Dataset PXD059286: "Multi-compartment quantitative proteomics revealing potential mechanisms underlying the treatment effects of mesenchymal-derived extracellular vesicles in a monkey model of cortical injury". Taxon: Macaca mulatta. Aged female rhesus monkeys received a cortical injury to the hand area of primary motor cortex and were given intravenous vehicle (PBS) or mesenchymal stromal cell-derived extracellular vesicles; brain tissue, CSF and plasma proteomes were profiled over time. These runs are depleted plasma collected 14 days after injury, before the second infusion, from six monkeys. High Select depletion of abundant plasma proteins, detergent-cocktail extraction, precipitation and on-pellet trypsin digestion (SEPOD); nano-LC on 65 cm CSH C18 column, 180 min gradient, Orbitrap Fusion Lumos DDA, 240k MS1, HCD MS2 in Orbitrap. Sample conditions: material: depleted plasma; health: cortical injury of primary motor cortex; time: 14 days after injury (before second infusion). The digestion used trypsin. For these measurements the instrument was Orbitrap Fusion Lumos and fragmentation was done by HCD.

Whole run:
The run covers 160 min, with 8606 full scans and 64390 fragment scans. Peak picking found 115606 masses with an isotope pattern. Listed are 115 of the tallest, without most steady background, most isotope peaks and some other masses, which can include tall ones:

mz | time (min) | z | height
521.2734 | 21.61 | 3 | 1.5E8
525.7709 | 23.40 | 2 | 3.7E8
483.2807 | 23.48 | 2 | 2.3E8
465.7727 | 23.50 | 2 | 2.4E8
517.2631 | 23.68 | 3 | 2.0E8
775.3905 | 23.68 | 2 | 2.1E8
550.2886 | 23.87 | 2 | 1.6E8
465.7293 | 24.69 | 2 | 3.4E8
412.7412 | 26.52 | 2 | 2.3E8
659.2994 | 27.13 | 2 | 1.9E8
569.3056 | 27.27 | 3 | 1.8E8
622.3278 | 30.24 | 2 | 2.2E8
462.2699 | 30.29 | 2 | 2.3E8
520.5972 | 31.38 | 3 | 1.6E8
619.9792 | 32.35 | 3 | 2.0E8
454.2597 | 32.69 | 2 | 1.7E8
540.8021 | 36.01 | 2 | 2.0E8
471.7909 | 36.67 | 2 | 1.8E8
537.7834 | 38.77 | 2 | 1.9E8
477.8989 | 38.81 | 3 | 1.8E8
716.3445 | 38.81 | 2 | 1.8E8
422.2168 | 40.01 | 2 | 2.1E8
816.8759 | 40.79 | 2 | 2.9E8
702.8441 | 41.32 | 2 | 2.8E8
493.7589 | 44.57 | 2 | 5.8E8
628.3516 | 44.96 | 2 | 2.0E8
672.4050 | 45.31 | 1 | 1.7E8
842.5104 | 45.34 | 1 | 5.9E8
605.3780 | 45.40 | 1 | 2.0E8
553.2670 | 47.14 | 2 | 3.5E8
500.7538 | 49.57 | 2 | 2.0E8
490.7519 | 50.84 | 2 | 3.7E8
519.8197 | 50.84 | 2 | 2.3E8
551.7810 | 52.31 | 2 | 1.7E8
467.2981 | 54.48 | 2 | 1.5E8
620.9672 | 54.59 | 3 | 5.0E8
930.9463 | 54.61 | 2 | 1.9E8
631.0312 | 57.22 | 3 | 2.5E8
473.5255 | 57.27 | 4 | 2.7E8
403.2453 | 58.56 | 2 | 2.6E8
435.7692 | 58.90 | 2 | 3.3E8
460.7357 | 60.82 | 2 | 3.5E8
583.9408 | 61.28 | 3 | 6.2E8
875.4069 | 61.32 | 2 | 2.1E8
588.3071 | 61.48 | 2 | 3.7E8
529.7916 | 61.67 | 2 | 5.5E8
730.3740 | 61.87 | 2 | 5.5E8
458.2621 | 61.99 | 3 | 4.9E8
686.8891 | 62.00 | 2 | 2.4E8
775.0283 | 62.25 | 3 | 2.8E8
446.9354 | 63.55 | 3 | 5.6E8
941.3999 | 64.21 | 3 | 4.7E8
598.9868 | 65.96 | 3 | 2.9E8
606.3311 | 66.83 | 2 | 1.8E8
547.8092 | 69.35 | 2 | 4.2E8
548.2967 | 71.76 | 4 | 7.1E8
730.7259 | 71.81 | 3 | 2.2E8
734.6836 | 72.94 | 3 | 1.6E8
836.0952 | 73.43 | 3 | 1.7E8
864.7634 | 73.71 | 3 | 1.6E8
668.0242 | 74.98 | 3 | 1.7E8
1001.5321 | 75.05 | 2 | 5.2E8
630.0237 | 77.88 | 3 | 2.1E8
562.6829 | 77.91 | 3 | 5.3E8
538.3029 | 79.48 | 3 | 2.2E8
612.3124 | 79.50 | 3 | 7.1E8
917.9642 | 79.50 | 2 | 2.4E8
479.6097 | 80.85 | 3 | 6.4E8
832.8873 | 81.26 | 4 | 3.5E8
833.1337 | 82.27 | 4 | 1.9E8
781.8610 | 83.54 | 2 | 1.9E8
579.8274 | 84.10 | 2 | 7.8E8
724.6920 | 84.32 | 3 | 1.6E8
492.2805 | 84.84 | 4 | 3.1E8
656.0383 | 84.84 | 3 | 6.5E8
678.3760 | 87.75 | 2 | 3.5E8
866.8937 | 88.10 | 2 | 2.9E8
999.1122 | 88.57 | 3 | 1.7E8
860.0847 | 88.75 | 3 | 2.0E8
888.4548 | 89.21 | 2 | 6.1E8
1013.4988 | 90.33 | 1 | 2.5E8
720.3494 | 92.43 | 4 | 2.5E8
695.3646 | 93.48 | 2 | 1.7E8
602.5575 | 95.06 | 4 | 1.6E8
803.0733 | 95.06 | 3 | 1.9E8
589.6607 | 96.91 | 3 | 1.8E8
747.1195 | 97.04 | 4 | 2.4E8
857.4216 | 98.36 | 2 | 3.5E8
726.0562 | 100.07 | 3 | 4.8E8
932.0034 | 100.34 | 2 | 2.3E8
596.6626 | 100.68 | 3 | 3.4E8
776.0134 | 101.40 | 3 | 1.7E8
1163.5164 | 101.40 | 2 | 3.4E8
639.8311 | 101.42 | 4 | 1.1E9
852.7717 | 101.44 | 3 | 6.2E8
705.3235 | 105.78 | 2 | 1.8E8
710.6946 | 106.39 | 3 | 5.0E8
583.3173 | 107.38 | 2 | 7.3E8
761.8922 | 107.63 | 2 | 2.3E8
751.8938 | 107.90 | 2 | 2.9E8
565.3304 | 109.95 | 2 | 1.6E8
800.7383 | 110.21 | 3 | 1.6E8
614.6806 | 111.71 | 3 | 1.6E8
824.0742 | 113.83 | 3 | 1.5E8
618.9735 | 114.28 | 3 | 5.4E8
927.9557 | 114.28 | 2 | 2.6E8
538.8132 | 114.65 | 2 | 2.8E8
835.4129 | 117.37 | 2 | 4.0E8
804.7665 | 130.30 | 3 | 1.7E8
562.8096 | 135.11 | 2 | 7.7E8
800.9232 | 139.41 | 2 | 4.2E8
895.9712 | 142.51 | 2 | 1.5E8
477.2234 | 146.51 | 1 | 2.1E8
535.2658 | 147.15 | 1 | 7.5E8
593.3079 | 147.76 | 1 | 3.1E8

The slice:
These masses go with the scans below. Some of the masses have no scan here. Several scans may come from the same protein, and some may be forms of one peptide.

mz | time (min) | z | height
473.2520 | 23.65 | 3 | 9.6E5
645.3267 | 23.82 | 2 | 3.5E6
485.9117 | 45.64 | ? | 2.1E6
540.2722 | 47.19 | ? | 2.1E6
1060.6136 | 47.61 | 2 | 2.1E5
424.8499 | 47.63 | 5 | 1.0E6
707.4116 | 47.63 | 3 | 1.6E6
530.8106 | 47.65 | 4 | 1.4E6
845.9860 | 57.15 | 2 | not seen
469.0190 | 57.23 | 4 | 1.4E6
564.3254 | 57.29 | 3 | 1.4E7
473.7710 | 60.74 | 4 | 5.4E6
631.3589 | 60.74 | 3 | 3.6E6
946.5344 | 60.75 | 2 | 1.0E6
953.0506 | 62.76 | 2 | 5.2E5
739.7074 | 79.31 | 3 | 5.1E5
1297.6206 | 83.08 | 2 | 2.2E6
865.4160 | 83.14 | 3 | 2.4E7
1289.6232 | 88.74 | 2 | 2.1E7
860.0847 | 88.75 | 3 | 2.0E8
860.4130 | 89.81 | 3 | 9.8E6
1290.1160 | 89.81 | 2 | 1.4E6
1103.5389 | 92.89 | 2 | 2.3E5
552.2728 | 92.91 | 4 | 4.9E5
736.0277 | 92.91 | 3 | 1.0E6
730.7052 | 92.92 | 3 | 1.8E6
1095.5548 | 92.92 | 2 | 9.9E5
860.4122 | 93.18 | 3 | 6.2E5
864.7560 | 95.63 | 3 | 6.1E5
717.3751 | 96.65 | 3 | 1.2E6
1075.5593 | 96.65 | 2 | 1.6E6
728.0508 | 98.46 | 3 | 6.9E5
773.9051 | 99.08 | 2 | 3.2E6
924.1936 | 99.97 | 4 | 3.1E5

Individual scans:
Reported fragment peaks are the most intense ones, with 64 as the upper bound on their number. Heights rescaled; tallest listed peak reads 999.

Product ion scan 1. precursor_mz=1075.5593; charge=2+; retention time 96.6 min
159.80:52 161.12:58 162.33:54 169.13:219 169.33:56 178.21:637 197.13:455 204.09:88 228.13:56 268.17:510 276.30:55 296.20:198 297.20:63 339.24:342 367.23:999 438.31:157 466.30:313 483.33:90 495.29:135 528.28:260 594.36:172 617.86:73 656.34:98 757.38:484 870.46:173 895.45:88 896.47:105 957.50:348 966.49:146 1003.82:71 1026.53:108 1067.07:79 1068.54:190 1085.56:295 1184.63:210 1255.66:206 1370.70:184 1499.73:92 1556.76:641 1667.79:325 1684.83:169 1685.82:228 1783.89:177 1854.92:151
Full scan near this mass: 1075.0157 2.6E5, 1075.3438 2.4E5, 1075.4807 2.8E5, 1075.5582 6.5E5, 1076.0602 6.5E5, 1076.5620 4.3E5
Candidates, best first:
1) VPVAVQGEDAVQSLTQGD(-h2o)GVAK: likely
Marked peaks:
159.80 52 ?
161.12 58 ?
162.33 54 ?
169.13 219 a2
169.33 56 ?
178.21 637 ?
197.13 455 b2
204.09 88 ?
228.13 56 int(VQ)
268.17 510 int(PVA)
276.30 55 ?
296.20 198 b3
297.20 63 ?
339.24 342 a4
367.23 999 b4
438.31 157 a5
466.30 313 b5
483.33 90 ?
495.29 135 ?
528.28 260 y6
594.36 172 b6
617.86 73 ?
656.34 98 y7
757.38 484 y8
870.46 173 y9
895.45 88 b9
896.47 105 ?
957.50 348 y10
966.49 146 b10
1003.82 71 ?
1026.53 108 ?
1067.07 79 ?
1068.54 190 y11-NH3
1085.56 295 y11
1184.63 210 y12
1255.66 206 y13
1370.70 184 y14
1499.73 92 y15
1556.76 641 y16
1667.79 325 y17-NH3
1684.83 169 y17
1685.82 228 ?
1783.89 177 y18
1854.92 151 y19

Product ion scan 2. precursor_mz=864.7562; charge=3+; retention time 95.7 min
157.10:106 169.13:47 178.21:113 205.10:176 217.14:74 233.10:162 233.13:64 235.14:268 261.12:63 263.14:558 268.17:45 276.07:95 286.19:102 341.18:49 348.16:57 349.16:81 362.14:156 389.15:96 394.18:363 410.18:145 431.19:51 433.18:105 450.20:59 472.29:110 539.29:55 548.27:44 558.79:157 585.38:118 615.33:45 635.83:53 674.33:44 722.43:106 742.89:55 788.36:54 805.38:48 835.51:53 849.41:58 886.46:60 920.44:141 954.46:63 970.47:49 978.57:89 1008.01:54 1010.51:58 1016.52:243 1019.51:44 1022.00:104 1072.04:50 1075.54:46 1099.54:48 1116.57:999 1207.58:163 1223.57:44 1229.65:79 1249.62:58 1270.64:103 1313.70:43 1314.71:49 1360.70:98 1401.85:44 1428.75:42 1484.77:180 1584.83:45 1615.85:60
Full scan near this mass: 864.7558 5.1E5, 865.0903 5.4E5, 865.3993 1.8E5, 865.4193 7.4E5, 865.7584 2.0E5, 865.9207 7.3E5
Candidates, best first:
1) TMEAQPYSTVGNSNNYLHLSVPR(me): very likely
Marked peaks:
157.10 106 ?
169.13 47 ?
178.21 113 ?
205.10 176 a2
217.14 74 ?
233.10 162 b2
233.13 64 ?
235.14 268 ?
261.12 63 ?
263.14 558 ?
268.17 45 ?
276.07 95 ?
286.19 102 y2
341.18 49 ?
348.16 57 int(PYS)
349.16 81 ?
362.14 156 b3
389.15 96 ?
394.18 363 ?
410.18 145 ?
431.19 51 ?
433.18 105 b4
450.20 59 ?
472.29 110 y4
539.29 55 ?
548.27 44 int(PYSTV)
558.79 157 ?
585.38 118 y5
615.33 45 ?
635.83 53 ?
674.33 44 ?
722.43 106 y6
742.89 55 y13^2+
788.36 54 ?
805.38 48 ?
835.51 53 y7
849.41 58 ?
886.46 60 y16^2+
920.44 141 ?
954.46 63 ?
970.47 49 ?
978.57 89 ?
1008.01 54 y18-NH3^2+
1010.51 58 ?
1016.52 243 y18^2+
1019.51 44 ?
1022.00 104 ?
1072.04 50 y19-NH3^2+
1075.54 46 ?
1099.54 48 ?
1116.57 999 ?
1207.58 163 ?
1223.57 44 ?
1229.65 79 ?
1249.62 58 ?
1270.64 103 ?
1313.70 43 y11
1314.71 49 y11 isotope
1360.70 98 ?
1401.85 44 ?
1428.75 42 ?
1484.77 180 y13
1584.83 45 ?
1615.85 60 ?

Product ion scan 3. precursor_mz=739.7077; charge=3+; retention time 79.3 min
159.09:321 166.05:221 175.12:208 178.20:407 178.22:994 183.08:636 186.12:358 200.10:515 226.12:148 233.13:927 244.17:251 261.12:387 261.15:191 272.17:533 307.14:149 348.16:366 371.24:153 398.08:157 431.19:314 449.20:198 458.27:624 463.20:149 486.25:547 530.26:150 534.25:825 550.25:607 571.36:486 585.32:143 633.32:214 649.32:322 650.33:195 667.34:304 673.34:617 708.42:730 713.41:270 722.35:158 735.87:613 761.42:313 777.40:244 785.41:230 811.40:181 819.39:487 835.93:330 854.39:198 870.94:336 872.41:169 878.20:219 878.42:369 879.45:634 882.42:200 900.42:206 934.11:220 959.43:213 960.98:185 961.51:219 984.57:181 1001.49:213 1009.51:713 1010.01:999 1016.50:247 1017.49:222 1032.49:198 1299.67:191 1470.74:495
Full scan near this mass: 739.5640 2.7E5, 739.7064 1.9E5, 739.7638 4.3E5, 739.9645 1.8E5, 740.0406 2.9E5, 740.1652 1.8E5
Candidates, best first:
1) AQPYSTVGNSNNYLHLSVPR: near certain
Marked peaks:
159.09 321 ?
166.05 221 ?
175.12 208 y1
178.20 407 ?
178.22 994 ?
183.08 636 b2-NH3
186.12 358 y3^2+
200.10 515 b2
226.12 148 ?
233.13 927 ?
244.17 251 ?
261.12 387 ?
261.15 191 ?
272.17 533 y2
307.14 149 ?
348.16 366 int(PYS)
371.24 153 y3
398.08 157 ?
431.19 314 ?
449.20 198 int(PYST)
458.27 624 y4
463.20 149 ?
486.25 547 ?
530.26 150 ?
534.25 825 ?
550.25 607 ?
571.36 486 y5
585.32 143 ?
633.32 214 ?
649.32 322 ?
650.33 195 ?
667.34 304 ?
673.34 617 y18^3+
708.42 730 y6
713.41 270 ?
722.35 158 ?
735.87 613 y13^2+
761.42 313 ?
777.40 244 ?
785.41 230 y14^2+
811.40 181 ?
819.39 487 ?
835.93 330 y15^2+
854.39 198 ?
870.94 336 y16-NH3^2+
872.41 169 ?
878.20 219 ?
878.42 369 ?
879.45 634 y16^2+
882.42 200 ?
900.42 206 b9-H2O
934.11 220 ?
959.43 213 ?
960.98 185 y17^2+
961.51 219 ?
984.57 181 y8
1001.49 213 ?
1009.51 713 y18^2+
1010.01 999 y18^2+ isotope
1016.50 247 ?
1017.49 222 ?
1032.49 198 ?
1299.67 191 y11
1470.74 495 y13

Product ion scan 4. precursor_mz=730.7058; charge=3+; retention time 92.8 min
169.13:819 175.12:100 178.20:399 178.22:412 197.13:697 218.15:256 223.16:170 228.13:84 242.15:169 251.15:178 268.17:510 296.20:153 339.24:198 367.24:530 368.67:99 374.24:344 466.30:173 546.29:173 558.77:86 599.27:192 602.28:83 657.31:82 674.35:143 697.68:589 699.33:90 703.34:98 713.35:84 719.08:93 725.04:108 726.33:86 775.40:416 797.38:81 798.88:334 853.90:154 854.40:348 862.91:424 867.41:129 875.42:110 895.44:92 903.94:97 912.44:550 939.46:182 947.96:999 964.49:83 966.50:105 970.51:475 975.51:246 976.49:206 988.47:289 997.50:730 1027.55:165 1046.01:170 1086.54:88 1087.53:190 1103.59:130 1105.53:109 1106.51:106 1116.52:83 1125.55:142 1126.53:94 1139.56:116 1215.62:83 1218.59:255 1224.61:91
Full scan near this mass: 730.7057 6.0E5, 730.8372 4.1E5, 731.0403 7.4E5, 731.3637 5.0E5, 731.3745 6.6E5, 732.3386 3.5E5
Candidates, best first: none found

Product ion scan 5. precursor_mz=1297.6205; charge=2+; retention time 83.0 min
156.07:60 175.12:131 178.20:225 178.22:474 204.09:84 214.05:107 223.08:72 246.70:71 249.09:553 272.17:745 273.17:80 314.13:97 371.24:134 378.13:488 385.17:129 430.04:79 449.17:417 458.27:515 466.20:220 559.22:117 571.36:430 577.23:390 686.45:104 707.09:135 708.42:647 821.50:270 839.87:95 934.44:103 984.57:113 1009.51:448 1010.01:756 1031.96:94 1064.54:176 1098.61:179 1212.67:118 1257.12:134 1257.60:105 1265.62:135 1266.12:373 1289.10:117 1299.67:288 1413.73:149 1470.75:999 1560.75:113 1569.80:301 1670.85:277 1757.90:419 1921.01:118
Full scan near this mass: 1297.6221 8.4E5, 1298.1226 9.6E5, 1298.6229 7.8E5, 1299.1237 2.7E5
Against scan 3, the neutral mass is about 377.13 Da heavier. The peaks in common include that scan's y3, y4, y5, y6, y8, y11, y13 and y18^2+. Shifted by that mass: that scan's b2 to 577.23 (b5 here).
Candidates, best first:
1) TM(ox)EAQPYSTVGNSNNYLHLSVPR: near certain
Marked peaks:
156.07 60 ?
175.12 131 y1
178.20 225 ?
178.22 474 ?
204.09 84 ?
214.05 107 ?
223.08 72 ?
246.70 71 ?
249.09 553 b2
272.17 745 y2
273.17 80 ?
314.13 97 b3-CH4SO
371.24 134 y3
378.13 488 b3
385.17 129 b4-CH4SO
430.04 79 ?
449.17 417 b4
458.27 515 y4
466.20 220 ?
559.22 117 b5-H2O
571.36 430 y5
577.23 390 b5
686.45 104 ?
707.09 135 ?
708.42 647 y6
821.50 270 y7
839.87 95 ?
934.44 103 ?
984.57 113 y8
1009.51 448 y18^2+
1010.01 756 y18^2+ isotope
1031.96 94 ?
1064.54 176 y19-H2O^2+
1098.61 179 y9
1212.67 118 ?
1257.12 134 ?
1257.60 105 ?
1265.62 135 p-CH4SO^2+
1266.12 373 p-CH4SO^2+ isotope
1289.10 117 p-NH3^2+
1299.67 288 y11
1413.73 149 y12
1470.75 999 y13
1560.75 113 ?
1569.80 301 y14
1670.85 277 y15
1757.90 419 y16
1921.01 118 ?

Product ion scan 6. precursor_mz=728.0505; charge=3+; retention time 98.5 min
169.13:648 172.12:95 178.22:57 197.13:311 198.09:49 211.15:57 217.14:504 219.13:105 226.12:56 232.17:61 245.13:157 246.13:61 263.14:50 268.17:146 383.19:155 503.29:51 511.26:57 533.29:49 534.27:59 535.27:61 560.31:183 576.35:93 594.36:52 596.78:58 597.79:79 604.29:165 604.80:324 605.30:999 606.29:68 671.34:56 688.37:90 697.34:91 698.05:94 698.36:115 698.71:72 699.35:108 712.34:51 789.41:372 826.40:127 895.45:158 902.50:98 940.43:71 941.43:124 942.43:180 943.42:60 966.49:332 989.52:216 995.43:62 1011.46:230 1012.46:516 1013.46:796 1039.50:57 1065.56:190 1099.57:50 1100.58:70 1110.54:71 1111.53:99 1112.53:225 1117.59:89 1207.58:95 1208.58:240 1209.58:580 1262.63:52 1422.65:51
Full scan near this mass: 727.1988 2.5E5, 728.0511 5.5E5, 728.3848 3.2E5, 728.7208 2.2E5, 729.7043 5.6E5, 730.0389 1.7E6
Candidates, best first: no reliable match

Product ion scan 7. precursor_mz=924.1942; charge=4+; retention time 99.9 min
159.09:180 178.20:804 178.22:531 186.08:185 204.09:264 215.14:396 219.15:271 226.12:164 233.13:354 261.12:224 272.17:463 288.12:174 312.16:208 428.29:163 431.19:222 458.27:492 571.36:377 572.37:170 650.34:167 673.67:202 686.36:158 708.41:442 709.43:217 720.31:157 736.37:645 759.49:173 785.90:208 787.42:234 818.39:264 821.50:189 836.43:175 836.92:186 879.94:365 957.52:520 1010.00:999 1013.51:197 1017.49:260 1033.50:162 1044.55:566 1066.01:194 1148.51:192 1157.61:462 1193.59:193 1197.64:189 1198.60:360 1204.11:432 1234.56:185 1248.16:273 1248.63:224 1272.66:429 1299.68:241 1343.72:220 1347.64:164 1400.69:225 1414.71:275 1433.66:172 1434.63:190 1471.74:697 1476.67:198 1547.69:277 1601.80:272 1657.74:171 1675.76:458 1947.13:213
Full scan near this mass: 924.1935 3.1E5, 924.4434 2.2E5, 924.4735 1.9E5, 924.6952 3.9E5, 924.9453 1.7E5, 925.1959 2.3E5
Relative to scan 3, the neutral mass is about 1476.65 Da heavier. Shared peaks include scan 3's y2, y4, y5, y6 and y11.
Candidates, best first:
1) ELSEAEQATRTMEAQPYSTVGN(deam)SNNYLHLSVPR: very likely
Marked peaks:
159.09 180 ?
178.20 804 ?
178.22 531 ?
186.08 185 ?
204.09 264 ?
215.14 396 a2
219.15 271 ?
226.12 164 int(QP)
233.13 354 int(PY-CO)
261.12 224 int(PY)
272.17 463 y2
288.12 174 int(SEA)
312.16 208 b3-H2O
428.29 163 ?
431.19 222 ?
458.27 492 y4
571.36 377 y5
572.37 170 ?
650.34 167 y11^2+
673.67 202 y18^3+
686.36 158 ?
708.41 442 y6
709.43 217 ?
720.31 157 ?
736.37 645 y13^2+
759.49 173 ?
785.90 208 y14^2+
787.42 234 ?
818.39 264 ?
821.50 189 y7
836.43 175 y15^2+
836.92 186 ?
879.94 365 y16^2+
957.52 520 ?
1010.00 999 y18^2+
1013.51 197 ?
1017.49 260 ?
1033.50 162 ?
1044.55 566 ?
1066.01 194 ?
1148.51 192 ?
1157.61 462 ?
1193.59 193 ?
1197.64 189 ?
1198.60 360 ?
1204.11 432 ?
1234.56 185 ?
1248.16 273 ?
1248.63 224 ?
1272.66 429 ?
1299.68 241 y11
1343.72 220 ?
1347.64 164 b12
1400.69 225 ?
1414.71 275 y12
1433.66 172 ?
1434.63 190 ?
1471.74 697 y13
1476.67 198 b13
1547.69 277 b14
1601.80 272 ?
1657.74 171 b15-H2O
1675.76 458 b15
1947.13 213 ?

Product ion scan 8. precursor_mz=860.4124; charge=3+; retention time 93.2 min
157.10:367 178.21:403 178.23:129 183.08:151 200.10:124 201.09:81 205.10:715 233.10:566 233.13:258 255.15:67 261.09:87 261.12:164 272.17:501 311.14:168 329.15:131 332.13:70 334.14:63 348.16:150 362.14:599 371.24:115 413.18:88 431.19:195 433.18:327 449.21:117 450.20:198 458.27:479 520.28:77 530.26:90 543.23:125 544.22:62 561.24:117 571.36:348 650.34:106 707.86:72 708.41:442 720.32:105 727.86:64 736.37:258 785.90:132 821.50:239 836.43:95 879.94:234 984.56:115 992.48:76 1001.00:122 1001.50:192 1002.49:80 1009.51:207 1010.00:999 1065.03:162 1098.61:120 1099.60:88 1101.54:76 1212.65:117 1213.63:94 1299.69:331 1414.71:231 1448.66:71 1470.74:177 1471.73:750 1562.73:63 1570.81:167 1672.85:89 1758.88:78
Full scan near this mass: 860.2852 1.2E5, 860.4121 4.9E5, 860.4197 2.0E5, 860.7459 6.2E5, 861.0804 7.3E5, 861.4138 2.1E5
Against scan 7, this peptide measures about 1114.53 Da lighter. Recurring here: that scan's y11^2+, y12, y13, y13^2+, y14^2+, y15^2+, y16^2+ and y18^2+. Shifted by that mass: that scan's b13 to 362.14 (b3 here), b15 to 561.24 (b5 here).
Candidates, best first:
1) TMEAQPYSTVGN(deam)SNNYLHLSVPR: near certain
Marked peaks:
157.10 367 int(VG)
178.21 403 ?
178.23 129 ?
183.08 151 int(EA-H2O)
200.10 124 int(AQ)
201.09 81 int(EA)
205.10 715 a2
233.10 566 b2
233.13 258 int(PY-CO)
255.15 67 y2-NH3
261.09 87 int(ME)
261.12 164 int(PY)
272.17 501 y2
311.14 168 int(EAQ-H2O)
329.15 131 int(EAQ)
332.13 70 int(MEA)
334.14 63 ?
348.16 150 int(PYS)
362.14 599 b3
371.24 115 y3
413.18 88 ?
431.19 195 ?
433.18 327 b4
449.21 117 int(PYST)
450.20 198 ?
458.27 479 y4
520.28 77 ?
530.26 90 ?
543.23 125 b5-H2O
544.22 62 ?
561.24 117 b5
571.36 348 y5
650.34 106 y11^2+
707.86 72 y12^2+
708.41 442 y6
720.32 105 ?
727.86 64 y13-NH3^2+
736.37 258 y13^2+
785.90 132 y14^2+
821.50 239 y7
836.43 95 y15^2+
879.94 234 y16^2+
984.56 115 y8
992.48 76 ?
1001.00 122 y18-H2O^2+
1001.50 192 y18-NH3^2+
1002.49 80 ?
1009.51 207 ?
1010.00 999 y18^2+
1065.03 162 y19-H2O^2+
1098.61 120 y9
1099.60 88 ?
1101.54 76 ?
1212.65 117 y10
1213.63 94 ?
1299.69 331 y11
1414.71 231 y12
1448.66 71 ?
1470.74 177 ?
1471.73 750 y13
1562.73 63 ?
1570.81 167 y14
1672.85 89 ?
1758.88 78 y16

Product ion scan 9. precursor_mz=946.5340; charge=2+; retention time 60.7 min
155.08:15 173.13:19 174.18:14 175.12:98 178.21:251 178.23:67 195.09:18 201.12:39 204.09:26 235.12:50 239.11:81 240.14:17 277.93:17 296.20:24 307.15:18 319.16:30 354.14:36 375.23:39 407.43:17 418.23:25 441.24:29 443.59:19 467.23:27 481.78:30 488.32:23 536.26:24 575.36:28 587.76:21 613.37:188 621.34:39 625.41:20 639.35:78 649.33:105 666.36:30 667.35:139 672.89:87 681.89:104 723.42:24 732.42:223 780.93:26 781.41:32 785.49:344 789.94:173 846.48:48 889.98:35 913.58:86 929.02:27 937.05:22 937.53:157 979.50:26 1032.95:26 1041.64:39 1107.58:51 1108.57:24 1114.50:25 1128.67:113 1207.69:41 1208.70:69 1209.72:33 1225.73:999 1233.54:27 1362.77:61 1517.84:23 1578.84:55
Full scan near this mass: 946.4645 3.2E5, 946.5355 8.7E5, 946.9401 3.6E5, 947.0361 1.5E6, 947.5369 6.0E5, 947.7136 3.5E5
Candidates, best first:
1) LSIN(deam)THPSQKPLSITVR: near certain
Marked peaks:
155.08 15 ?
173.13 19 a2
174.18 14 ?
175.12 98 y1
178.21 251 ?
178.23 67 ?
195.09 18 ?
201.12 39 b2
204.09 26 ?
235.12 50 int(HP)
239.11 81 int(TH)
240.14 17 ?
277.93 17 ?
296.20 24 b3-H2O
307.15 18 ?
319.16 30 ?
354.14 36 int(N(deam)TH)
375.23 39 y3
407.43 17 ?
418.23 25 ?
441.24 29 int(PSQK)
443.59 19 ?
467.23 27 int(IN(deam)TH)
481.78 30 ?
488.32 23 y4
536.26 24 ?
575.36 28 y5
587.76 21 ?
613.37 188 y11^2+
621.34 39 ?
625.41 20 ?
639.35 78 a6
649.33 105 b6-H2O
666.36 30 ?
667.35 139 b6
672.89 87 y12-H2O^2+
681.89 104 y12^2+
723.42 24 y13-H2O^2+
732.42 223 y13^2+
780.93 26 y14-H2O^2+
781.41 32 y14-NH3^2+
785.49 344 y7
789.94 173 y14^2+
846.48 48 y15^2+
889.98 35 ?
913.58 86 y8
929.02 27 ?
937.05 22 ?
937.53 157 p-H2O^2+
979.50 26 b9
1032.95 26 ?
1041.64 39 y9
1107.58 51 b10
1108.57 24 ?
1114.50 25 ?
1128.67 113 y10
1207.69 41 ?
1208.70 69 y11-NH3
1209.72 33 ?
1225.73 999 y11
1233.54 27 ?
1362.77 61 y12
1517.84 23 b14
1578.84 55 y14

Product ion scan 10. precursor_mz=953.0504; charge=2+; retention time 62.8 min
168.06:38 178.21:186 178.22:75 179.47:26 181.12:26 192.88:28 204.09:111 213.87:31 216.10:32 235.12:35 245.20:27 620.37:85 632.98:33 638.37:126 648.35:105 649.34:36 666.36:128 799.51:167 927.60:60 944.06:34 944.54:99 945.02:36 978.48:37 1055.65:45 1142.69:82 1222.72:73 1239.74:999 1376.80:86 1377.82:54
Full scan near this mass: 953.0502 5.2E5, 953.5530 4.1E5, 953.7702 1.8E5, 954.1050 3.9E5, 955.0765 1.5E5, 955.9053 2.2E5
Candidates, best first:
1) LSINTHPSQKPLSITVR(me): long shot
Marked peaks:
168.06 38 ?
178.21 186 ?
178.22 75 ?
179.47 26 ?
181.12 26 ?
192.88 28 ?
204.09 111 ?
213.87 31 ?
216.10 32 int(NT)
235.12 35 ?
245.20 27 ?
620.37 85 y11^2+
632.98 33 ?
638.37 126 a6
648.35 105 b6-H2O
649.34 36 ?
666.36 128 b6
799.51 167 y7
927.60 60 y8
944.06 34 ?
944.54 99 p-NH3^2+
945.02 36 ?
978.48 37 ?
1055.65 45 y9
1142.69 82 y10
1222.72 73 y11-NH3
1239.74 999 y11
1376.80 86 y12
1377.82 54 ?

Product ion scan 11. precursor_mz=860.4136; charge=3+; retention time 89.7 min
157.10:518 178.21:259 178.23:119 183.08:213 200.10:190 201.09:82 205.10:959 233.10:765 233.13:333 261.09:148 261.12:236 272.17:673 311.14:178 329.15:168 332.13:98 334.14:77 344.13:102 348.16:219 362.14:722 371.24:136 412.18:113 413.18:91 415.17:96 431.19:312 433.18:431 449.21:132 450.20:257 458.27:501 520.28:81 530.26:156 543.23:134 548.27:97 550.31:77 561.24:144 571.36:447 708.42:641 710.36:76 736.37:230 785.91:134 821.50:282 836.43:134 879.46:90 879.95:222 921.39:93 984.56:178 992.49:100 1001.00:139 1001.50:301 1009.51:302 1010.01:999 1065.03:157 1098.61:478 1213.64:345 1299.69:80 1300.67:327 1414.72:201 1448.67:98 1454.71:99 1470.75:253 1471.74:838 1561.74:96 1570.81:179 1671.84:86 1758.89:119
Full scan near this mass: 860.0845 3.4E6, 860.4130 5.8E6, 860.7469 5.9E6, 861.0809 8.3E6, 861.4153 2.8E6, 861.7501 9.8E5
Same precursor as scan 8, but 3 min earlier. A modification may sit on another residue here, which would move the fragments between the two sites. Recurring here: that scan's y13, y13^2+, y14, y14^2+, y15^2+, y16, y16^2+ and y18^2+.
Candidates, best first:
1) TMEAQPYSTVGNSN(deam)NYLHLSVPR: very likely
Marked peaks:
157.10 518 int(VG)
178.21 259 ?
178.23 119 ?
183.08 213 int(EA-H2O)
200.10 190 int(AQ)
201.09 82 int(EA)
205.10 959 a2
233.10 765 b2
233.13 333 int(PY-CO)
261.09 148 int(ME)
261.12 236 int(PY)
272.17 673 y2
311.14 178 int(EAQ-H2O)
329.15 168 int(EAQ)
332.13 98 int(MEA)
334.14 77 a3
344.13 102 b3-H2O
348.16 219 int(PYS)
362.14 722 b3
371.24 136 y3
412.18 113 ?
413.18 91 ?
415.17 96 b4-H2O
431.19 312 ?
433.18 431 b4
449.21 132 int(PYST)
450.20 257 ?
458.27 501 y4
520.28 81 ?
530.26 156 ?
543.23 134 b5-H2O
548.27 97 int(PYSTV)
550.31 77 ?
561.24 144 b5
571.36 447 y5
708.42 641 y6
710.36 76 ?
736.37 230 y13^2+
785.91 134 y14^2+
821.50 282 y7
836.43 134 y15^2+
879.46 90 ?
879.95 222 y16^2+
921.39 93 ?
984.56 178 y8
992.49 100 ?
1001.00 139 y18-H2O^2+
1001.50 301 y18-NH3^2+
1009.51 302 ?
1010.01 999 y18^2+
1065.03 157 y19-H2O^2+
1098.61 478 y9
1213.64 345 y10
1299.69 80 ?
1300.67 327 y11
1414.72 201 y12
1448.67 98 ?
1454.71 99 y13-NH3
1470.75 253 ?
1471.74 838 y13
1561.74 96 ?
1570.81 179 y14
1671.84 86 y15
1758.89 119 y16

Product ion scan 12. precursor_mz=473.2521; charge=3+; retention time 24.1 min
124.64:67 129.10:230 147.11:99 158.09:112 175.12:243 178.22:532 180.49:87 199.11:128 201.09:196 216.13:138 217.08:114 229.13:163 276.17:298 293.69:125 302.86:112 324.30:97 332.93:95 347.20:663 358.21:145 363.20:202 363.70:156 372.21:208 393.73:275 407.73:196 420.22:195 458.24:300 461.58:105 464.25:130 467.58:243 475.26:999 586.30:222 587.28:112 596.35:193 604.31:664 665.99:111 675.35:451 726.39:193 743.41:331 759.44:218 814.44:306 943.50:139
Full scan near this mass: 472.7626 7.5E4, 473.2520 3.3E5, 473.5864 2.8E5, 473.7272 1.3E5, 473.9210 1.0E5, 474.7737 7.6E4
Candidates, best first:
1) KRELSEAEQATR: near certain
Marked peaks:
124.64 67 ?
129.10 230 ?
147.11 99 ?
158.09 112 y1-NH3
175.12 243 y1
178.22 532 ?
180.49 87 ?
199.11 128 ?
201.09 196 int(EA)
216.13 138 ?
217.08 114 int(SE)
229.13 163 y4-H2O^2+
276.17 298 y2
293.69 125 ?
302.86 112 ?
324.30 97 ?
332.93 95 ?
347.20 663 y3
358.21 145 ?
363.20 202 b6-H2O^2+
363.70 156 b6-NH3^2+
372.21 208 b6^2+
393.73 275 ?
407.73 196 b7^2+
420.22 195 ?
458.24 300 y4-NH3
461.58 105 ?
464.25 130 ?
467.58 243 ?
475.26 999 y4
586.30 222 y5-H2O
587.28 112 y5-NH3
596.35 193 b5-H2O
604.31 664 y5
665.99 111 ?
675.35 451 y6
726.39 193 b6-NH3
743.41 331 b6
759.44 218 ?
814.44 306 b7
943.50 139 ?

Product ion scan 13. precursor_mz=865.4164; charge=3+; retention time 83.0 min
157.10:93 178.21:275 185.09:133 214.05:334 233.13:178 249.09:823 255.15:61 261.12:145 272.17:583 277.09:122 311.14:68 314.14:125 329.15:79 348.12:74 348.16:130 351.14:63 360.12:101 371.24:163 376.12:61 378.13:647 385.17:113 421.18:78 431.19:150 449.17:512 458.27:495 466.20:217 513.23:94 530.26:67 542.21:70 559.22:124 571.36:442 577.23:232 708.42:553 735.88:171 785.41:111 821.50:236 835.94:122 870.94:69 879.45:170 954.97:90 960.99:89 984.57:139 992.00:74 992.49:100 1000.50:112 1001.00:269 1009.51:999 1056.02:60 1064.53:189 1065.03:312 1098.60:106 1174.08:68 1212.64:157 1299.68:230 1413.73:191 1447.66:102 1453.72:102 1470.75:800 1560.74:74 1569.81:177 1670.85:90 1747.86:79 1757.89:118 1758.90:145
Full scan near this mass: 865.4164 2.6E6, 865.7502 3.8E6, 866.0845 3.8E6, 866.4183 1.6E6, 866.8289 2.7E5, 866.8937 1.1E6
Same neutral mass as scan 5, at another charge and at about the same time. Recurring here: that scan's y9, y11, y12, y13, y14, y15, y16 and y18^2+.
Candidates, best first:
1) TM(ox)EAQPYSTVGNSNNYLHLSVPR: near certain
Marked peaks:
157.10 93 int(VG)
178.21 275 ?
185.09 133 b2-CH4SO
214.05 334 ?
233.13 178 int(PY-CO)
249.09 823 b2
255.15 61 y2-NH3
261.12 145 int(PY)
272.17 583 y2
277.09 122 int(M(ox)E)
311.14 68 int(EAQ-H2O)
314.14 125 b3-CH4SO
329.15 79 int(EAQ)
348.12 74 int(M(ox)EA)
348.16 130 int(PYS)
351.14 63 ?
360.12 101 b3-H2O
371.24 163 y3
376.12 61 ?
378.13 647 b3
385.17 113 b4-CH4SO
421.18 78 a4
431.19 150 ?
449.17 512 b4
458.27 495 y4
466.20 217 ?
513.23 94 b5-CH4SO
530.26 67 ?
542.21 70 ?
559.22 124 b5-H2O
571.36 442 y5
577.23 232 b5
708.42 553 y6
735.88 171 y13^2+
785.41 111 y14^2+
821.50 236 y7
835.94 122 y15^2+
870.94 69 y16-NH3^2+
879.45 170 y16^2+
954.97 90 ?
960.99 89 y17^2+
984.57 139 y8
992.00 74 ?
992.49 100 ?
1000.50 112 y18-H2O^2+
1001.00 269 y18-NH3^2+
1009.51 999 y18^2+
1056.02 60 ?
1064.53 189 y19-H2O^2+
1065.03 312 y19-NH3^2+
1098.60 106 y9
1174.08 68 ?
1212.64 157 y10
1299.68 230 y11
1413.73 191 y12
1447.66 102 ?
1453.72 102 y13-NH3
1470.75 800 y13
1560.74 74 ?
1569.81 177 y14
1670.85 90 y15
1747.86 79 ?
1757.89 118 y16
1758.90 145 y16 isotope

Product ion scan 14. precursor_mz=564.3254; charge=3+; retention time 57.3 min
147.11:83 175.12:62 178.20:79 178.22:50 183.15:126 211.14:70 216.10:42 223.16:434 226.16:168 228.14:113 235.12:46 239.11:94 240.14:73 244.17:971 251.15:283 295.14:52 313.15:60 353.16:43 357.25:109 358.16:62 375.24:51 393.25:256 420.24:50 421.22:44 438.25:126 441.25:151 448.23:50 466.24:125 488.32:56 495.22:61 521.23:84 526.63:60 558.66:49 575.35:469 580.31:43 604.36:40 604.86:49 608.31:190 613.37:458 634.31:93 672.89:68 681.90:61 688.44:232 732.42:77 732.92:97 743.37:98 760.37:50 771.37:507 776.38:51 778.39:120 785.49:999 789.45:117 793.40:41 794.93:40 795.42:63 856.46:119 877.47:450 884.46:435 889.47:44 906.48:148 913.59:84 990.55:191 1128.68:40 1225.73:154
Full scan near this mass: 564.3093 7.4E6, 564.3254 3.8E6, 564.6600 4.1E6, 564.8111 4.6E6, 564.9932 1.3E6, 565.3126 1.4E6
Relative to scan 9, the neutral mass is about 201.10 Da lighter. The peaks in common include scan 9's y5, y7, y8, y10, y11, y11^2+, y12^2+ and y13^2+. Moved by the same mass: that scan's b6 to 466.24 (b4 here), b9 to 778.39 (b7 here), b10 to 906.48 (b8 here).
Candidates, best first:
1) INTHPSQKPLSITVR: near certain
Marked peaks:
147.11 83 ?
175.12 62 y1
178.20 79 ?
178.22 50 ?
183.15 126 int(PL-CO)
211.14 70 int(PL)
216.10 42 int(NT)
223.16 434 ?
226.16 168 int(KP)
228.14 113 b2
235.12 46 int(HP)
239.11 94 int(TH)
240.14 73 ?
244.17 971 ?
251.15 283 ?
295.14 52 int(PSQ-H2O)
313.15 60 int(PSQ)
353.16 43 int(NTH)
357.25 109 ?
358.16 62 ?
375.24 51 y3
393.25 256 y7^2+
420.24 50 ?
421.22 44 ?
438.25 126 a4
441.25 151 int(PSQK)
448.23 50 b4-H2O
466.24 125 b4
488.32 56 y4
495.22 61 ?
521.23 84 ?
526.63 60 y14^3+
558.66 49 p-NH3^3+
575.35 469 y5
580.31 43 ?
604.36 40 y11-H2O^2+
604.86 49 y11-NH3^2+
608.31 190 ?
613.37 458 y11^2+
634.31 93 ?
672.89 68 y12-H2O^2+
681.90 61 y12^2+
688.44 232 y6
732.42 77 y13^2+
732.92 97 y13^2+ isotope
743.37 98 ?
760.37 50 b7-H2O
771.37 507 ?
776.38 51 ?
778.39 120 b7
785.49 999 y7
789.45 117 y14^2+
793.40 41 ?
794.93 40 ?
795.42 63 ?
856.46 119 ?
877.47 450 ?
884.46 435 ?
889.47 44 ?
906.48 148 b8
913.59 84 y8
990.55 191 ?
1128.68 40 y10
1225.73 154 y11

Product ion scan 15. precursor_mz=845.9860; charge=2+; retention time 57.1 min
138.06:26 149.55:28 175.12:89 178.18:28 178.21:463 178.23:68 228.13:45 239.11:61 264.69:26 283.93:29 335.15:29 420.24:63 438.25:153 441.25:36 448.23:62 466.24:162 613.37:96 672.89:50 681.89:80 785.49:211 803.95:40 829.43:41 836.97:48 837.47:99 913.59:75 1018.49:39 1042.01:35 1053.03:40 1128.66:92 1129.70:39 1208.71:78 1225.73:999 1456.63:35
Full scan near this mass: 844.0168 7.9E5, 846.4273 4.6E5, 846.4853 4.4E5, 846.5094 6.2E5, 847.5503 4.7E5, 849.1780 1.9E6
The same neutral mass as scan 14, in a different charge state and at about the same time. Shared peaks include scan 14's b4, y1, y7, y8, y10, y11, y11^2+ and y12^2+.
Candidates, best first:
1) INTHPSQKPLSITVR: near certain
Marked peaks:
138.06 26 ?
149.55 28 ?
175.12 89 y1
178.18 28 ?
178.21 463 ?
178.23 68 ?
228.13 45 b2
239.11 61 int(TH)
264.69 26 ?
283.93 29 ?
335.15 29 ?
420.24 63 ?
438.25 153 a4
441.25 36 ?
448.23 62 b4-H2O
466.24 162 b4
613.37 96 y11^2+
672.89 50 y12-H2O^2+
681.89 80 y12^2+
785.49 211 y7
803.95 40 ?
829.43 41 ?
836.97 48 p-H2O^2+
837.47 99 p-NH3^2+
913.59 75 y8
1018.49 39 ?
1042.01 35 ?
1053.03 40 ?
1128.66 92 y10
1129.70 39 ?
1208.71 78 y11-NH3
1225.73 999 y11
1456.63 35 ?

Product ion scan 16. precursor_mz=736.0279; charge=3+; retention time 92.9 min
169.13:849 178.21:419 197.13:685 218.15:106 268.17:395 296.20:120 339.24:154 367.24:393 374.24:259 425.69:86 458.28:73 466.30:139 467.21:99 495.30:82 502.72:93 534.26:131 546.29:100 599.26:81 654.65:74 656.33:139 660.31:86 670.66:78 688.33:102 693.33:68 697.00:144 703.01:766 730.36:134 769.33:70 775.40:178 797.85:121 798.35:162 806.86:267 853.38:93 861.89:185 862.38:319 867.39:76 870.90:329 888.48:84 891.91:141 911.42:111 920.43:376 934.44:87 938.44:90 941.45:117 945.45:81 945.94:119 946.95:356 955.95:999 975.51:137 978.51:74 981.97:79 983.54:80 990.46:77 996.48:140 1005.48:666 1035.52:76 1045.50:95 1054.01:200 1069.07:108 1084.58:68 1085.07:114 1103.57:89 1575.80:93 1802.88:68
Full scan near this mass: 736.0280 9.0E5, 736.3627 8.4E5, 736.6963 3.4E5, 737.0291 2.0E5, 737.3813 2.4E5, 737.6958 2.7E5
Candidates, best first:
1) VPVAVQGEDAVQSLTQGDGVAK + a calcium ion in place of two protons (+37.947 Da) (site open): very likely
Marked peaks:
169.13 849 a2
178.21 419 ?
197.13 685 b2
218.15 106 y2
268.17 395 int(PVA)
296.20 120 b3
339.24 154 a4
367.24 393 b4
374.24 259 y4
425.69 86 ?
458.28 73 ?
466.30 139 b5
467.21 99 ?
495.30 82 int(PVAVQ)
502.72 93 ?
534.26 131 ?
546.29 100 y6
599.26 81 ?
654.65 74 ?
656.33 139 ?
660.31 86 ?
670.66 78 y20^3+
688.33 102 ?
693.33 68 ?
697.00 144 ?
703.01 766 y21^3+
730.36 134 ?
769.33 70 ?
775.40 178 y8
797.85 121 y16-H2O^2+
798.35 162 y16-NH3^2+
806.86 267 y16^2+
853.38 93 ?
861.89 185 y17-H2O^2+
862.38 319 y17-NH3^2+
867.39 76 ?
870.90 329 y17^2+
888.48 84 y9
891.91 141 ?
911.42 111 y18-H2O^2+
920.43 376 y18^2+
934.44 87 ?
938.44 90 ?
941.45 117 ?
945.45 81 ?
945.94 119 ?
946.95 356 y19-H2O^2+
955.95 999 y19^2+
975.51 137 y10
978.51 74 ?
981.97 79 ?
983.54 80 ?
990.46 77 ?
996.48 140 y20-H2O^2+
1005.48 666 y20^2+
1035.52 76 ?
1045.50 95 y21-NH3^2+
1054.01 200 y21^2+
1069.07 108 ?
1084.58 68 ?
1085.07 114 ?
1103.57 89 y11
1575.80 93 ?
1802.88 68 ?

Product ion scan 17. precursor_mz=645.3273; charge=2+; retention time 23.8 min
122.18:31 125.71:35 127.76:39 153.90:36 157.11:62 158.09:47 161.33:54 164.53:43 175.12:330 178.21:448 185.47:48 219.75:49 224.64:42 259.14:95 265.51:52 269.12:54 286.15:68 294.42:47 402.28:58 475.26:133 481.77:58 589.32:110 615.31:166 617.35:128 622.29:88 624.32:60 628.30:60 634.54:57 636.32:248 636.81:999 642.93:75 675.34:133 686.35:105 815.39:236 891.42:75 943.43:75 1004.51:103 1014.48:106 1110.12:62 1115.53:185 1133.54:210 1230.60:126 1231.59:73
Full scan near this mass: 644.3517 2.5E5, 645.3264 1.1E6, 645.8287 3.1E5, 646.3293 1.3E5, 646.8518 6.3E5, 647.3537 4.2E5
Against scan 12, this peptide measures about 128.09 Da lighter. Recurring here: scan 12's y1, y4 and y6. Moved by the same mass: scan 12's b6 to 615.31 (b5 here), b7 to 686.35 (b6 here).
Candidates, best first:
1) RELSEAEQATR: near certain
Marked peaks:
122.18 31 ?
125.71 35 ?
127.76 39 ?
153.90 36 ?
157.11 62 y1-H2O
158.09 47 y1-NH3
161.33 54 ?
164.53 43 ?
175.12 330 y1
178.21 448 ?
185.47 48 ?
219.75 49 ?
224.64 42 ?
259.14 95 y2-NH3
265.51 52 ?
269.12 54 b2-NH3
286.15 68 b2
294.42 47 ?
402.28 58 ?
475.26 133 y4
481.77 58 ?
589.32 110 ?
615.31 166 b5
617.35 128 ?
622.29 88 ?
624.32 60 ?
628.30 60 ?
634.54 57 ?
636.32 248 p-H2O^2+
636.81 999 p-NH3^2+
642.93 75 ?
675.34 133 y6
686.35 105 b6
815.39 236 b7
891.42 75 y8
943.43 75 b8
1004.51 103 y9
1014.48 106 b9
1110.12 62 ?
1115.53 185 b10
1133.54 210 y10
1230.60 126 ?
1231.59 73 ?

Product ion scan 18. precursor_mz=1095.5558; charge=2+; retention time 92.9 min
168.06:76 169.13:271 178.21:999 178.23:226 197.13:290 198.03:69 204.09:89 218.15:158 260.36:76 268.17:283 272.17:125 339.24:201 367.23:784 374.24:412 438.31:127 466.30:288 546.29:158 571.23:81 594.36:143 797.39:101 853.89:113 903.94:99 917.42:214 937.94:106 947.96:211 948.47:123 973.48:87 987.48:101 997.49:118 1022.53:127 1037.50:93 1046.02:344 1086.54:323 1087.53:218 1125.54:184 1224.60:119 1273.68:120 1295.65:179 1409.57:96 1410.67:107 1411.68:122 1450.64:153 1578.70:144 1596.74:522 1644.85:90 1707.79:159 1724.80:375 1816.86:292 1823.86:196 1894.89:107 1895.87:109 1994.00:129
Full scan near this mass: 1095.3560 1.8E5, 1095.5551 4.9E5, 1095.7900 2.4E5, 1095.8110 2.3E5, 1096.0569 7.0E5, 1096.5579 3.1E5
Candidates, best first: unidentified

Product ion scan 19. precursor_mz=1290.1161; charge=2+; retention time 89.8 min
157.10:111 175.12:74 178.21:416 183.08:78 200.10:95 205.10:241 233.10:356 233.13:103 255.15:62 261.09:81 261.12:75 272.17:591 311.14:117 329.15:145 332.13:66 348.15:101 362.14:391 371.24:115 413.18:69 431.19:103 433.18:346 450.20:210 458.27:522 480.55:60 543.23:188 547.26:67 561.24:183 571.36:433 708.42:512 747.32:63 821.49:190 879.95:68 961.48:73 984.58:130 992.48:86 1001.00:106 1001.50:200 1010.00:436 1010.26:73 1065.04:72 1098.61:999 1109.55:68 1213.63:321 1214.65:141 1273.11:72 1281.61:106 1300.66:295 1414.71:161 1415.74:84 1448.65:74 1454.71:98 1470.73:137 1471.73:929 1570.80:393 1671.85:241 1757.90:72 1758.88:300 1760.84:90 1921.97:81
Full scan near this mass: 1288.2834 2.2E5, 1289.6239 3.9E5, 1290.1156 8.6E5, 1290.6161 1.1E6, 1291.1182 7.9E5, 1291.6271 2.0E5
Same neutral mass as scan 11, at another charge and at about the same time. Recurring here: that scan's y11, y12, y13, y14, y15, y16, y16^2+ and y18^2+.
Candidates, best first:
1) TMEAQPYSTVGNSN(deam)NYLHLSVPR: near certain
Marked peaks:
157.10 111 int(VG)
175.12 74 y1
178.21 416 ?
183.08 78 ?
200.10 95 int(AQ)
205.10 241 a2
233.10 356 b2
233.13 103 ?
255.15 62 y2-NH3
261.09 81 int(ME)
261.12 75 int(PY)
272.17 591 y2
311.14 117 int(EAQ-H2O)
329.15 145 int(EAQ)
332.13 66 int(MEA)
348.15 101 int(PYS)
362.14 391 b3
371.24 115 y3
413.18 69 ?
431.19 103 ?
433.18 346 b4
450.20 210 ?
458.27 522 y4
480.55 60 ?
543.23 188 b5-H2O
547.26 67 ?
561.24 183 b5
571.36 433 y5
708.42 512 y6
747.32 63 ?
821.49 190 y7
879.95 68 y16^2+
961.48 73 y17^2+
984.58 130 y8
992.48 86 ?
1001.00 106 y18-H2O^2+
1001.50 200 y18-NH3^2+
1010.00 436 y18^2+
1010.26 73 ?
1065.04 72 y19-H2O^2+
1098.61 999 y9
1109.55 68 y20^2+
1213.63 321 y10
1214.65 141 ?
1273.11 72 ?
1281.61 106 p-NH3^2+
1300.66 295 y11
1414.71 161 y12
1415.74 84 ?
1448.65 74 ?
1454.71 98 y13-NH3
1470.73 137 ?
1471.73 929 y13
1570.80 393 y14
1671.85 241 y15
1757.90 72 ?
1758.88 300 y16
1760.84 90 ?
1921.97 81 y17

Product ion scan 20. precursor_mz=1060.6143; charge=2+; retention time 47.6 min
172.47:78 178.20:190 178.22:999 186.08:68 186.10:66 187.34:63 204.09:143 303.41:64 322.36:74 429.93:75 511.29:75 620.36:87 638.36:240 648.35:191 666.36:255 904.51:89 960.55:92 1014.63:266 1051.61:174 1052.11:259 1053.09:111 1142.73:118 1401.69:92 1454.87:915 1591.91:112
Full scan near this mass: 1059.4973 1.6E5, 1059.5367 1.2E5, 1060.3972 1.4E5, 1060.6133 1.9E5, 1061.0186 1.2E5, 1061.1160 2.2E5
Candidates, best first:
1) LSINTHPSQKPLSITVRTK: very likely
Marked peaks:
172.47 78 ?
178.20 190 ?
178.22 999 ?
186.08 68 ?
186.10 66 ?
187.34 63 ?
204.09 143 ?
303.41 64 ?
322.36 74 ?
429.93 75 ?
511.29 75 b5-H2O
620.36 87 ?
638.36 240 a6
648.35 191 b6-H2O
666.36 255 b6
904.51 89 ?
960.55 92 y17^2+
1014.63 266 y9
1051.61 174 p-H2O^2+
1052.11 259 p-NH3^2+
1053.09 111 ?
1142.73 118 y10
1401.69 92 ?
1454.87 915 y13
1591.91 112 y14

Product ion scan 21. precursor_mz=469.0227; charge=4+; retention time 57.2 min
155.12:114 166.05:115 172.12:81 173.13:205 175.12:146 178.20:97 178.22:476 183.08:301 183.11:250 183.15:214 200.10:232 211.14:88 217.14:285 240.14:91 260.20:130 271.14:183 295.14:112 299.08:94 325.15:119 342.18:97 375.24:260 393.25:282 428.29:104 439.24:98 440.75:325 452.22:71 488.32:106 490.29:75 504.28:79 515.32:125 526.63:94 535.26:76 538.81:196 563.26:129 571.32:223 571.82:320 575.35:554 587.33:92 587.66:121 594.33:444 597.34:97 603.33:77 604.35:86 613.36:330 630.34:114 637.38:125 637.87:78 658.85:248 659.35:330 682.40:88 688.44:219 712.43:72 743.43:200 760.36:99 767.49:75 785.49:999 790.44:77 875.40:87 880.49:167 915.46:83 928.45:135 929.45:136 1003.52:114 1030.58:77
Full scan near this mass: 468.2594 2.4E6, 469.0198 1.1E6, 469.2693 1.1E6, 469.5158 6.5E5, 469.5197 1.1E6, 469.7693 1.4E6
Compared with scan 9, this peptide measures about 18.99 Da lighter. Shared peaks include that scan's y1, y3, y4, y5, y7 and y11^2+.
Candidates, best first:
1) LS(-h2o)INTHPSQKPLSITVR: toss-up
2) LSINT(-h2o)HPSQKPLSITVR: long shot
Localization is not certain.
Marked peaks (best match):
155.12 114 a2
166.05 115 ?
172.12 81 ?
173.13 205 ?
175.12 146 y1
178.20 97 ?
178.22 476 ?
183.08 301 ?
183.11 250 b2
183.15 214 ?
200.10 232 ?
211.14 88 ?
217.14 285 ?
240.14 91 ?
260.20 130 ?
271.14 183 ?
295.14 112 ?
299.08 94 ?
325.15 119 ?
342.18 97 ?
375.24 260 y3
393.25 282 y7^2+
428.29 104 ?
439.24 98 ?
440.75 325 y16^4+
452.22 71 ?
488.32 106 y4
490.29 75 ?
504.28 79 ?
515.32 125 ?
526.63 94 y14^3+
535.26 76 ?
538.81 196 ?
563.26 129 ?
571.32 223 ?
571.82 320 ?
575.35 554 y5
587.33 92 y16^3+
587.66 121 y16^3+ isotope
594.33 444 ?
597.34 97 ?
603.33 77 ?
604.35 86 ?
613.36 330 y11^2+
630.34 114 b6-H2O
637.38 125 ?
637.87 78 ?
658.85 248 ?
659.35 330 ?
682.40 88 ?
688.44 219 y6
712.43 72 ?
743.43 200 ?
760.36 99 ?
767.49 75 ?
785.49 999 y7
790.44 77 ?
875.40 87 ?
880.49 167 y16^2+
915.46 83 ?
928.45 135 ?
929.45 136 ?
1003.52 114 ?
1030.58 77 ?

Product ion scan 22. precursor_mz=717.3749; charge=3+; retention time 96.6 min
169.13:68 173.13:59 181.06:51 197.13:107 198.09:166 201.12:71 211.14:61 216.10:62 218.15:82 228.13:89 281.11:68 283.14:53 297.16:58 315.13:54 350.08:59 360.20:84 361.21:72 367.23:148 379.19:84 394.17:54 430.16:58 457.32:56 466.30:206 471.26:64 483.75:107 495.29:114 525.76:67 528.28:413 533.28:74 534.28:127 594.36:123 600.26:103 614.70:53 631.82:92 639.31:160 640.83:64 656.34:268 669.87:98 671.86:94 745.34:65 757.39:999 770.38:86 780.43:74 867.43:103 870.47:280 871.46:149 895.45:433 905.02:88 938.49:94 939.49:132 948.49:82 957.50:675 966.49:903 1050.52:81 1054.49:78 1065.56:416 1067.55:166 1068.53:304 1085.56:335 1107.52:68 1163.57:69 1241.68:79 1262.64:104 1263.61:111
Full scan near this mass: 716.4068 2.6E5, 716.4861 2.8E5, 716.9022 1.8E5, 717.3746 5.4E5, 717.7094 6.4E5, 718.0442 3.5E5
Relative to scan 16, this peptide measures about 55.96 Da lighter. Recurring here: scan 16's b2, b4, b5 and y2.
Candidates, best first:
1) VPVAVQGEDAVQSLTQGD(-h2o)GVAK: very likely
Marked peaks:
169.13 68 a2
173.13 59 ?
181.06 51 ?
197.13 107 b2
198.09 166 int(QS-H2O)
201.12 71 y2-NH3
211.14 61 ?
216.10 62 int(QS)
218.15 82 y2
228.13 89 int(VQ)
281.11 68 ?
283.14 53 ?
297.16 58 ?
315.13 54 int(QGE)
350.08 59 ?
360.20 84 ?
361.21 72 ?
367.23 148 b4
379.19 84 y8^2+
394.17 54 ?
430.16 58 int(QGED)
457.32 56 ?
466.30 206 b5
471.26 64 y5
483.75 107 ?
495.29 114 int(PVAVQ)
525.76 67 ?
528.28 413 y6
533.28 74 ?
534.28 127 y11-H2O^2+
594.36 123 b6
600.26 103 ?
614.70 53 ?
631.82 92 ?
639.31 160 y7-NH3
640.83 64 ?
656.34 268 y7
669.87 98 ?
671.86 94 ?
745.34 65 ?
757.39 999 y8
770.38 86 ?
780.43 74 b8
867.43 103 ?
870.47 280 y9
871.46 149 ?
895.45 433 b9
905.02 88 ?
938.49 94 a10
939.49 132 y10-H2O
948.49 82 ?
957.50 675 y10
966.49 903 b10
1050.52 81 ?
1054.49 78 ?
1065.56 416 b11
1067.55 166 y11-H2O
1068.53 304 y11-NH3
1085.56 335 y11
1107.52 68 ?
1163.57 69 ?
1241.68 79 ?
1262.64 104 b13-H2O
1263.61 111 b13-NH3

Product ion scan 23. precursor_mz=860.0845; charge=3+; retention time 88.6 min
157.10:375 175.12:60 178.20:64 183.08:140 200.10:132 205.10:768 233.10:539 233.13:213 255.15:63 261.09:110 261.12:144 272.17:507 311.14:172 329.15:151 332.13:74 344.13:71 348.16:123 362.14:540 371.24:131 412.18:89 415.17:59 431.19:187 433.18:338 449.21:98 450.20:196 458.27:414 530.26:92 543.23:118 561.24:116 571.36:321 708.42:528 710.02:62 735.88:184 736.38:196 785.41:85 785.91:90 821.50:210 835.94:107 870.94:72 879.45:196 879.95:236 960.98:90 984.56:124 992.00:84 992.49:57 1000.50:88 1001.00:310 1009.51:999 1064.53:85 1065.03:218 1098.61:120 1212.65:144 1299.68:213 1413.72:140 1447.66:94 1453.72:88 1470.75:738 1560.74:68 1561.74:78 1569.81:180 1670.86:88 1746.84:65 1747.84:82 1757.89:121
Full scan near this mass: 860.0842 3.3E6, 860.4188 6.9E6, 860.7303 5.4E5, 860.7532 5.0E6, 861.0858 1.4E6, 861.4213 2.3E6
Compared with scan 8, the neutral mass is about 0.98 Da lighter. Recurring here: that scan's y4, y5, y6, y7, y8, y9, y10 and y11. Shifted by that mass, divided by the ion's charge: scan 8's y12 to 1413.72, y13 to 1470.75, y13^2+ to 735.88, y14 to 1569.81, y14^2+ to 785.41.
Candidates, best first:
1) TMEAQPYSTVGNSNNYLHLSVPR: near certain
Marked peaks:
157.10 375 int(VG)
175.12 60 y1
178.20 64 ?
183.08 140 ?
200.10 132 int(AQ)
205.10 768 a2
233.10 539 b2
233.13 213 int(PY-CO)
255.15 63 y2-NH3
261.09 110 int(ME)
261.12 144 int(PY)
272.17 507 y2
311.14 172 int(EAQ-H2O)
329.15 151 int(EAQ)
332.13 74 int(MEA)
344.13 71 b3-H2O
348.16 123 int(PYS)
362.14 540 b3
371.24 131 y3
412.18 89 ?
415.17 59 b4-H2O
431.19 187 ?
433.18 338 b4
449.21 98 int(PYST)
450.20 196 ?
458.27 414 y4
530.26 92 ?
543.23 118 b5-H2O
561.24 116 b5
571.36 321 y5
708.42 528 y6
710.02 62 ?
735.88 184 y13^2+
736.38 196 y13^2+ isotope
785.41 85 y14^2+
785.91 90 y14^2+ isotope
821.50 210 y7
835.94 107 y15^2+
870.94 72 y16-NH3^2+
879.45 196 y16^2+
879.95 236 y16^2+ isotope
960.98 90 y17^2+
984.56 124 y8
992.00 84 ?
992.49 57 ?
1000.50 88 y18-H2O^2+
1001.00 310 y18-NH3^2+
1009.51 999 y18^2+
1064.53 85 y19-H2O^2+
1065.03 218 y19-NH3^2+
1098.61 120 y9
1212.65 144 y10
1299.68 213 y11
1413.72 140 y12
1447.66 94 ?
1453.72 88 y13-NH3
1470.75 738 y13
1560.74 68 ?
1561.74 78 ?
1569.81 180 y14
1670.86 88 y15
1746.84 65 ?
1747.84 82 ?
1757.89 121 y16

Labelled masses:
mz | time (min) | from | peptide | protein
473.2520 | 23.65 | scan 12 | KRELSEAEQATR | Complement C3 (H9EXI6)
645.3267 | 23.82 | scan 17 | RELSEAEQATR | Complement C3 (H9EXI6)
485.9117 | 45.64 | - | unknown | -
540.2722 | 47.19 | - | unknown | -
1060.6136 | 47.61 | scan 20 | LSINTHPSQKPLSITVRTK | Complement C3 (H9EXI6)
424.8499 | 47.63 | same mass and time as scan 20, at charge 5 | LSINTHPSQKPLSITVRTK | Complement C3 (H9EXI6)
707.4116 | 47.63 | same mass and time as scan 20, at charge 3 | LSINTHPSQKPLSITVRTK | Complement C3 (H9EXI6)
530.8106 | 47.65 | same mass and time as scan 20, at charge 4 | LSINTHPSQKPLSITVRTK | Complement C3 (H9EXI6)
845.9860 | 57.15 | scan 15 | INTHPSQKPLSITVR | Complement C3 (H9EXI6)
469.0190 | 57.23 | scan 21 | LS(-h2o)INTHPSQKPLSITVR (site uncertain) | Complement C3 (H9EXI6)
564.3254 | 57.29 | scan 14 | INTHPSQKPLSITVR | Complement C3 (H9EXI6)
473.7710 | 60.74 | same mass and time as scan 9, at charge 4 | LSIN(deam)THPSQKPLSITVR | Complement C3 (H9EXI6)
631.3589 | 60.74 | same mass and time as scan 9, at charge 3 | LSIN(deam)THPSQKPLSITVR | Complement C3 (H9EXI6)
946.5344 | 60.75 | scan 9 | LSIN(deam)THPSQKPLSITVR | Complement C3 (H9EXI6)
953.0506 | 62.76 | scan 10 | LSINTHPSQKPLSITVR(me) (only a guess) | Complement C3 (H9EXI6), if the peptide is right
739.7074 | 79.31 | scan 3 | AQPYSTVGNSNNYLHLSVPR | Complement C3 (H9EXI6)
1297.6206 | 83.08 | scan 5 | TM(ox)EAQPYSTVGNSNNYLHLSVPR | Complement C3 (H9EXI6)
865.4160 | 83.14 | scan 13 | TM(ox)EAQPYSTVGNSNNYLHLSVPR | Complement C3 (H9EXI6)
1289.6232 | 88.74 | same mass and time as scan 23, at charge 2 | TMEAQPYSTVGNSNNYLHLSVPR | Complement C3 (H9EXI6)
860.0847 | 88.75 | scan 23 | TMEAQPYSTVGNSNNYLHLSVPR | Complement C3 (H9EXI6)
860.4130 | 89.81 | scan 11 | TMEAQPYSTVGNSN(deam)NYLHLSVPR | Complement C3 (H9EXI6)
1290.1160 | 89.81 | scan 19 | TMEAQPYSTVGNSN(deam)NYLHLSVPR | Complement C3 (H9EXI6)
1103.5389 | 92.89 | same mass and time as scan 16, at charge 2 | VPVAVQGEDAVQSLTQGDGVAK, carrying a calcium ion in place of two protons (+37.947 Da) at an undetermined site | Complement C3 (H9EXI6)
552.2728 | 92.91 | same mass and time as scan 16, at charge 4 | VPVAVQGEDAVQSLTQGDGVAK plus a calcium ion in place of two protons (+37.947 Da), site not determined | Complement C3 (H9EXI6)
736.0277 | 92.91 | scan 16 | VPVAVQGEDAVQSLTQGDGVAK, carrying a calcium ion in place of two protons (+37.947 Da) at an undetermined site | Complement C3 (H9EXI6)
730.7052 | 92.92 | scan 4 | unknown | -
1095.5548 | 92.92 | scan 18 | unknown | -
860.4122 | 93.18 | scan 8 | TMEAQPYSTVGN(deam)SNNYLHLSVPR | Complement C3 (H9EXI6)
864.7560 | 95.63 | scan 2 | TMEAQPYSTVGNSNNYLHLSVPR(me) | Complement C3 (H9EXI6)
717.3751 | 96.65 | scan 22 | VPVAVQGEDAVQSLTQGD(-h2o)GVAK | Complement C3 (H9EXI6)
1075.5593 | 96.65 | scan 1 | VPVAVQGEDAVQSLTQGD(-h2o)GVAK (uncertain) | Complement C3 (H9EXI6), if the peptide is right
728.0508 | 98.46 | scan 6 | unknown | -
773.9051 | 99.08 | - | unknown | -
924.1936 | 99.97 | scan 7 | ELSEAEQATRTMEAQPYSTVGN(deam)SNNYLHLSVPR | Complement C3 (H9EXI6)

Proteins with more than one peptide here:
- Scans 2, 3, 5, 7, 8, 9, 11, 12, 13, 14, 15, 16, 17, 19, 20, 21, 22 and 23: 9 peptides of Complement C3 (C3, H9EXI6). These scans cover residues 387-462 of its 1663 residues. Scans 1 and 10 may belong here too.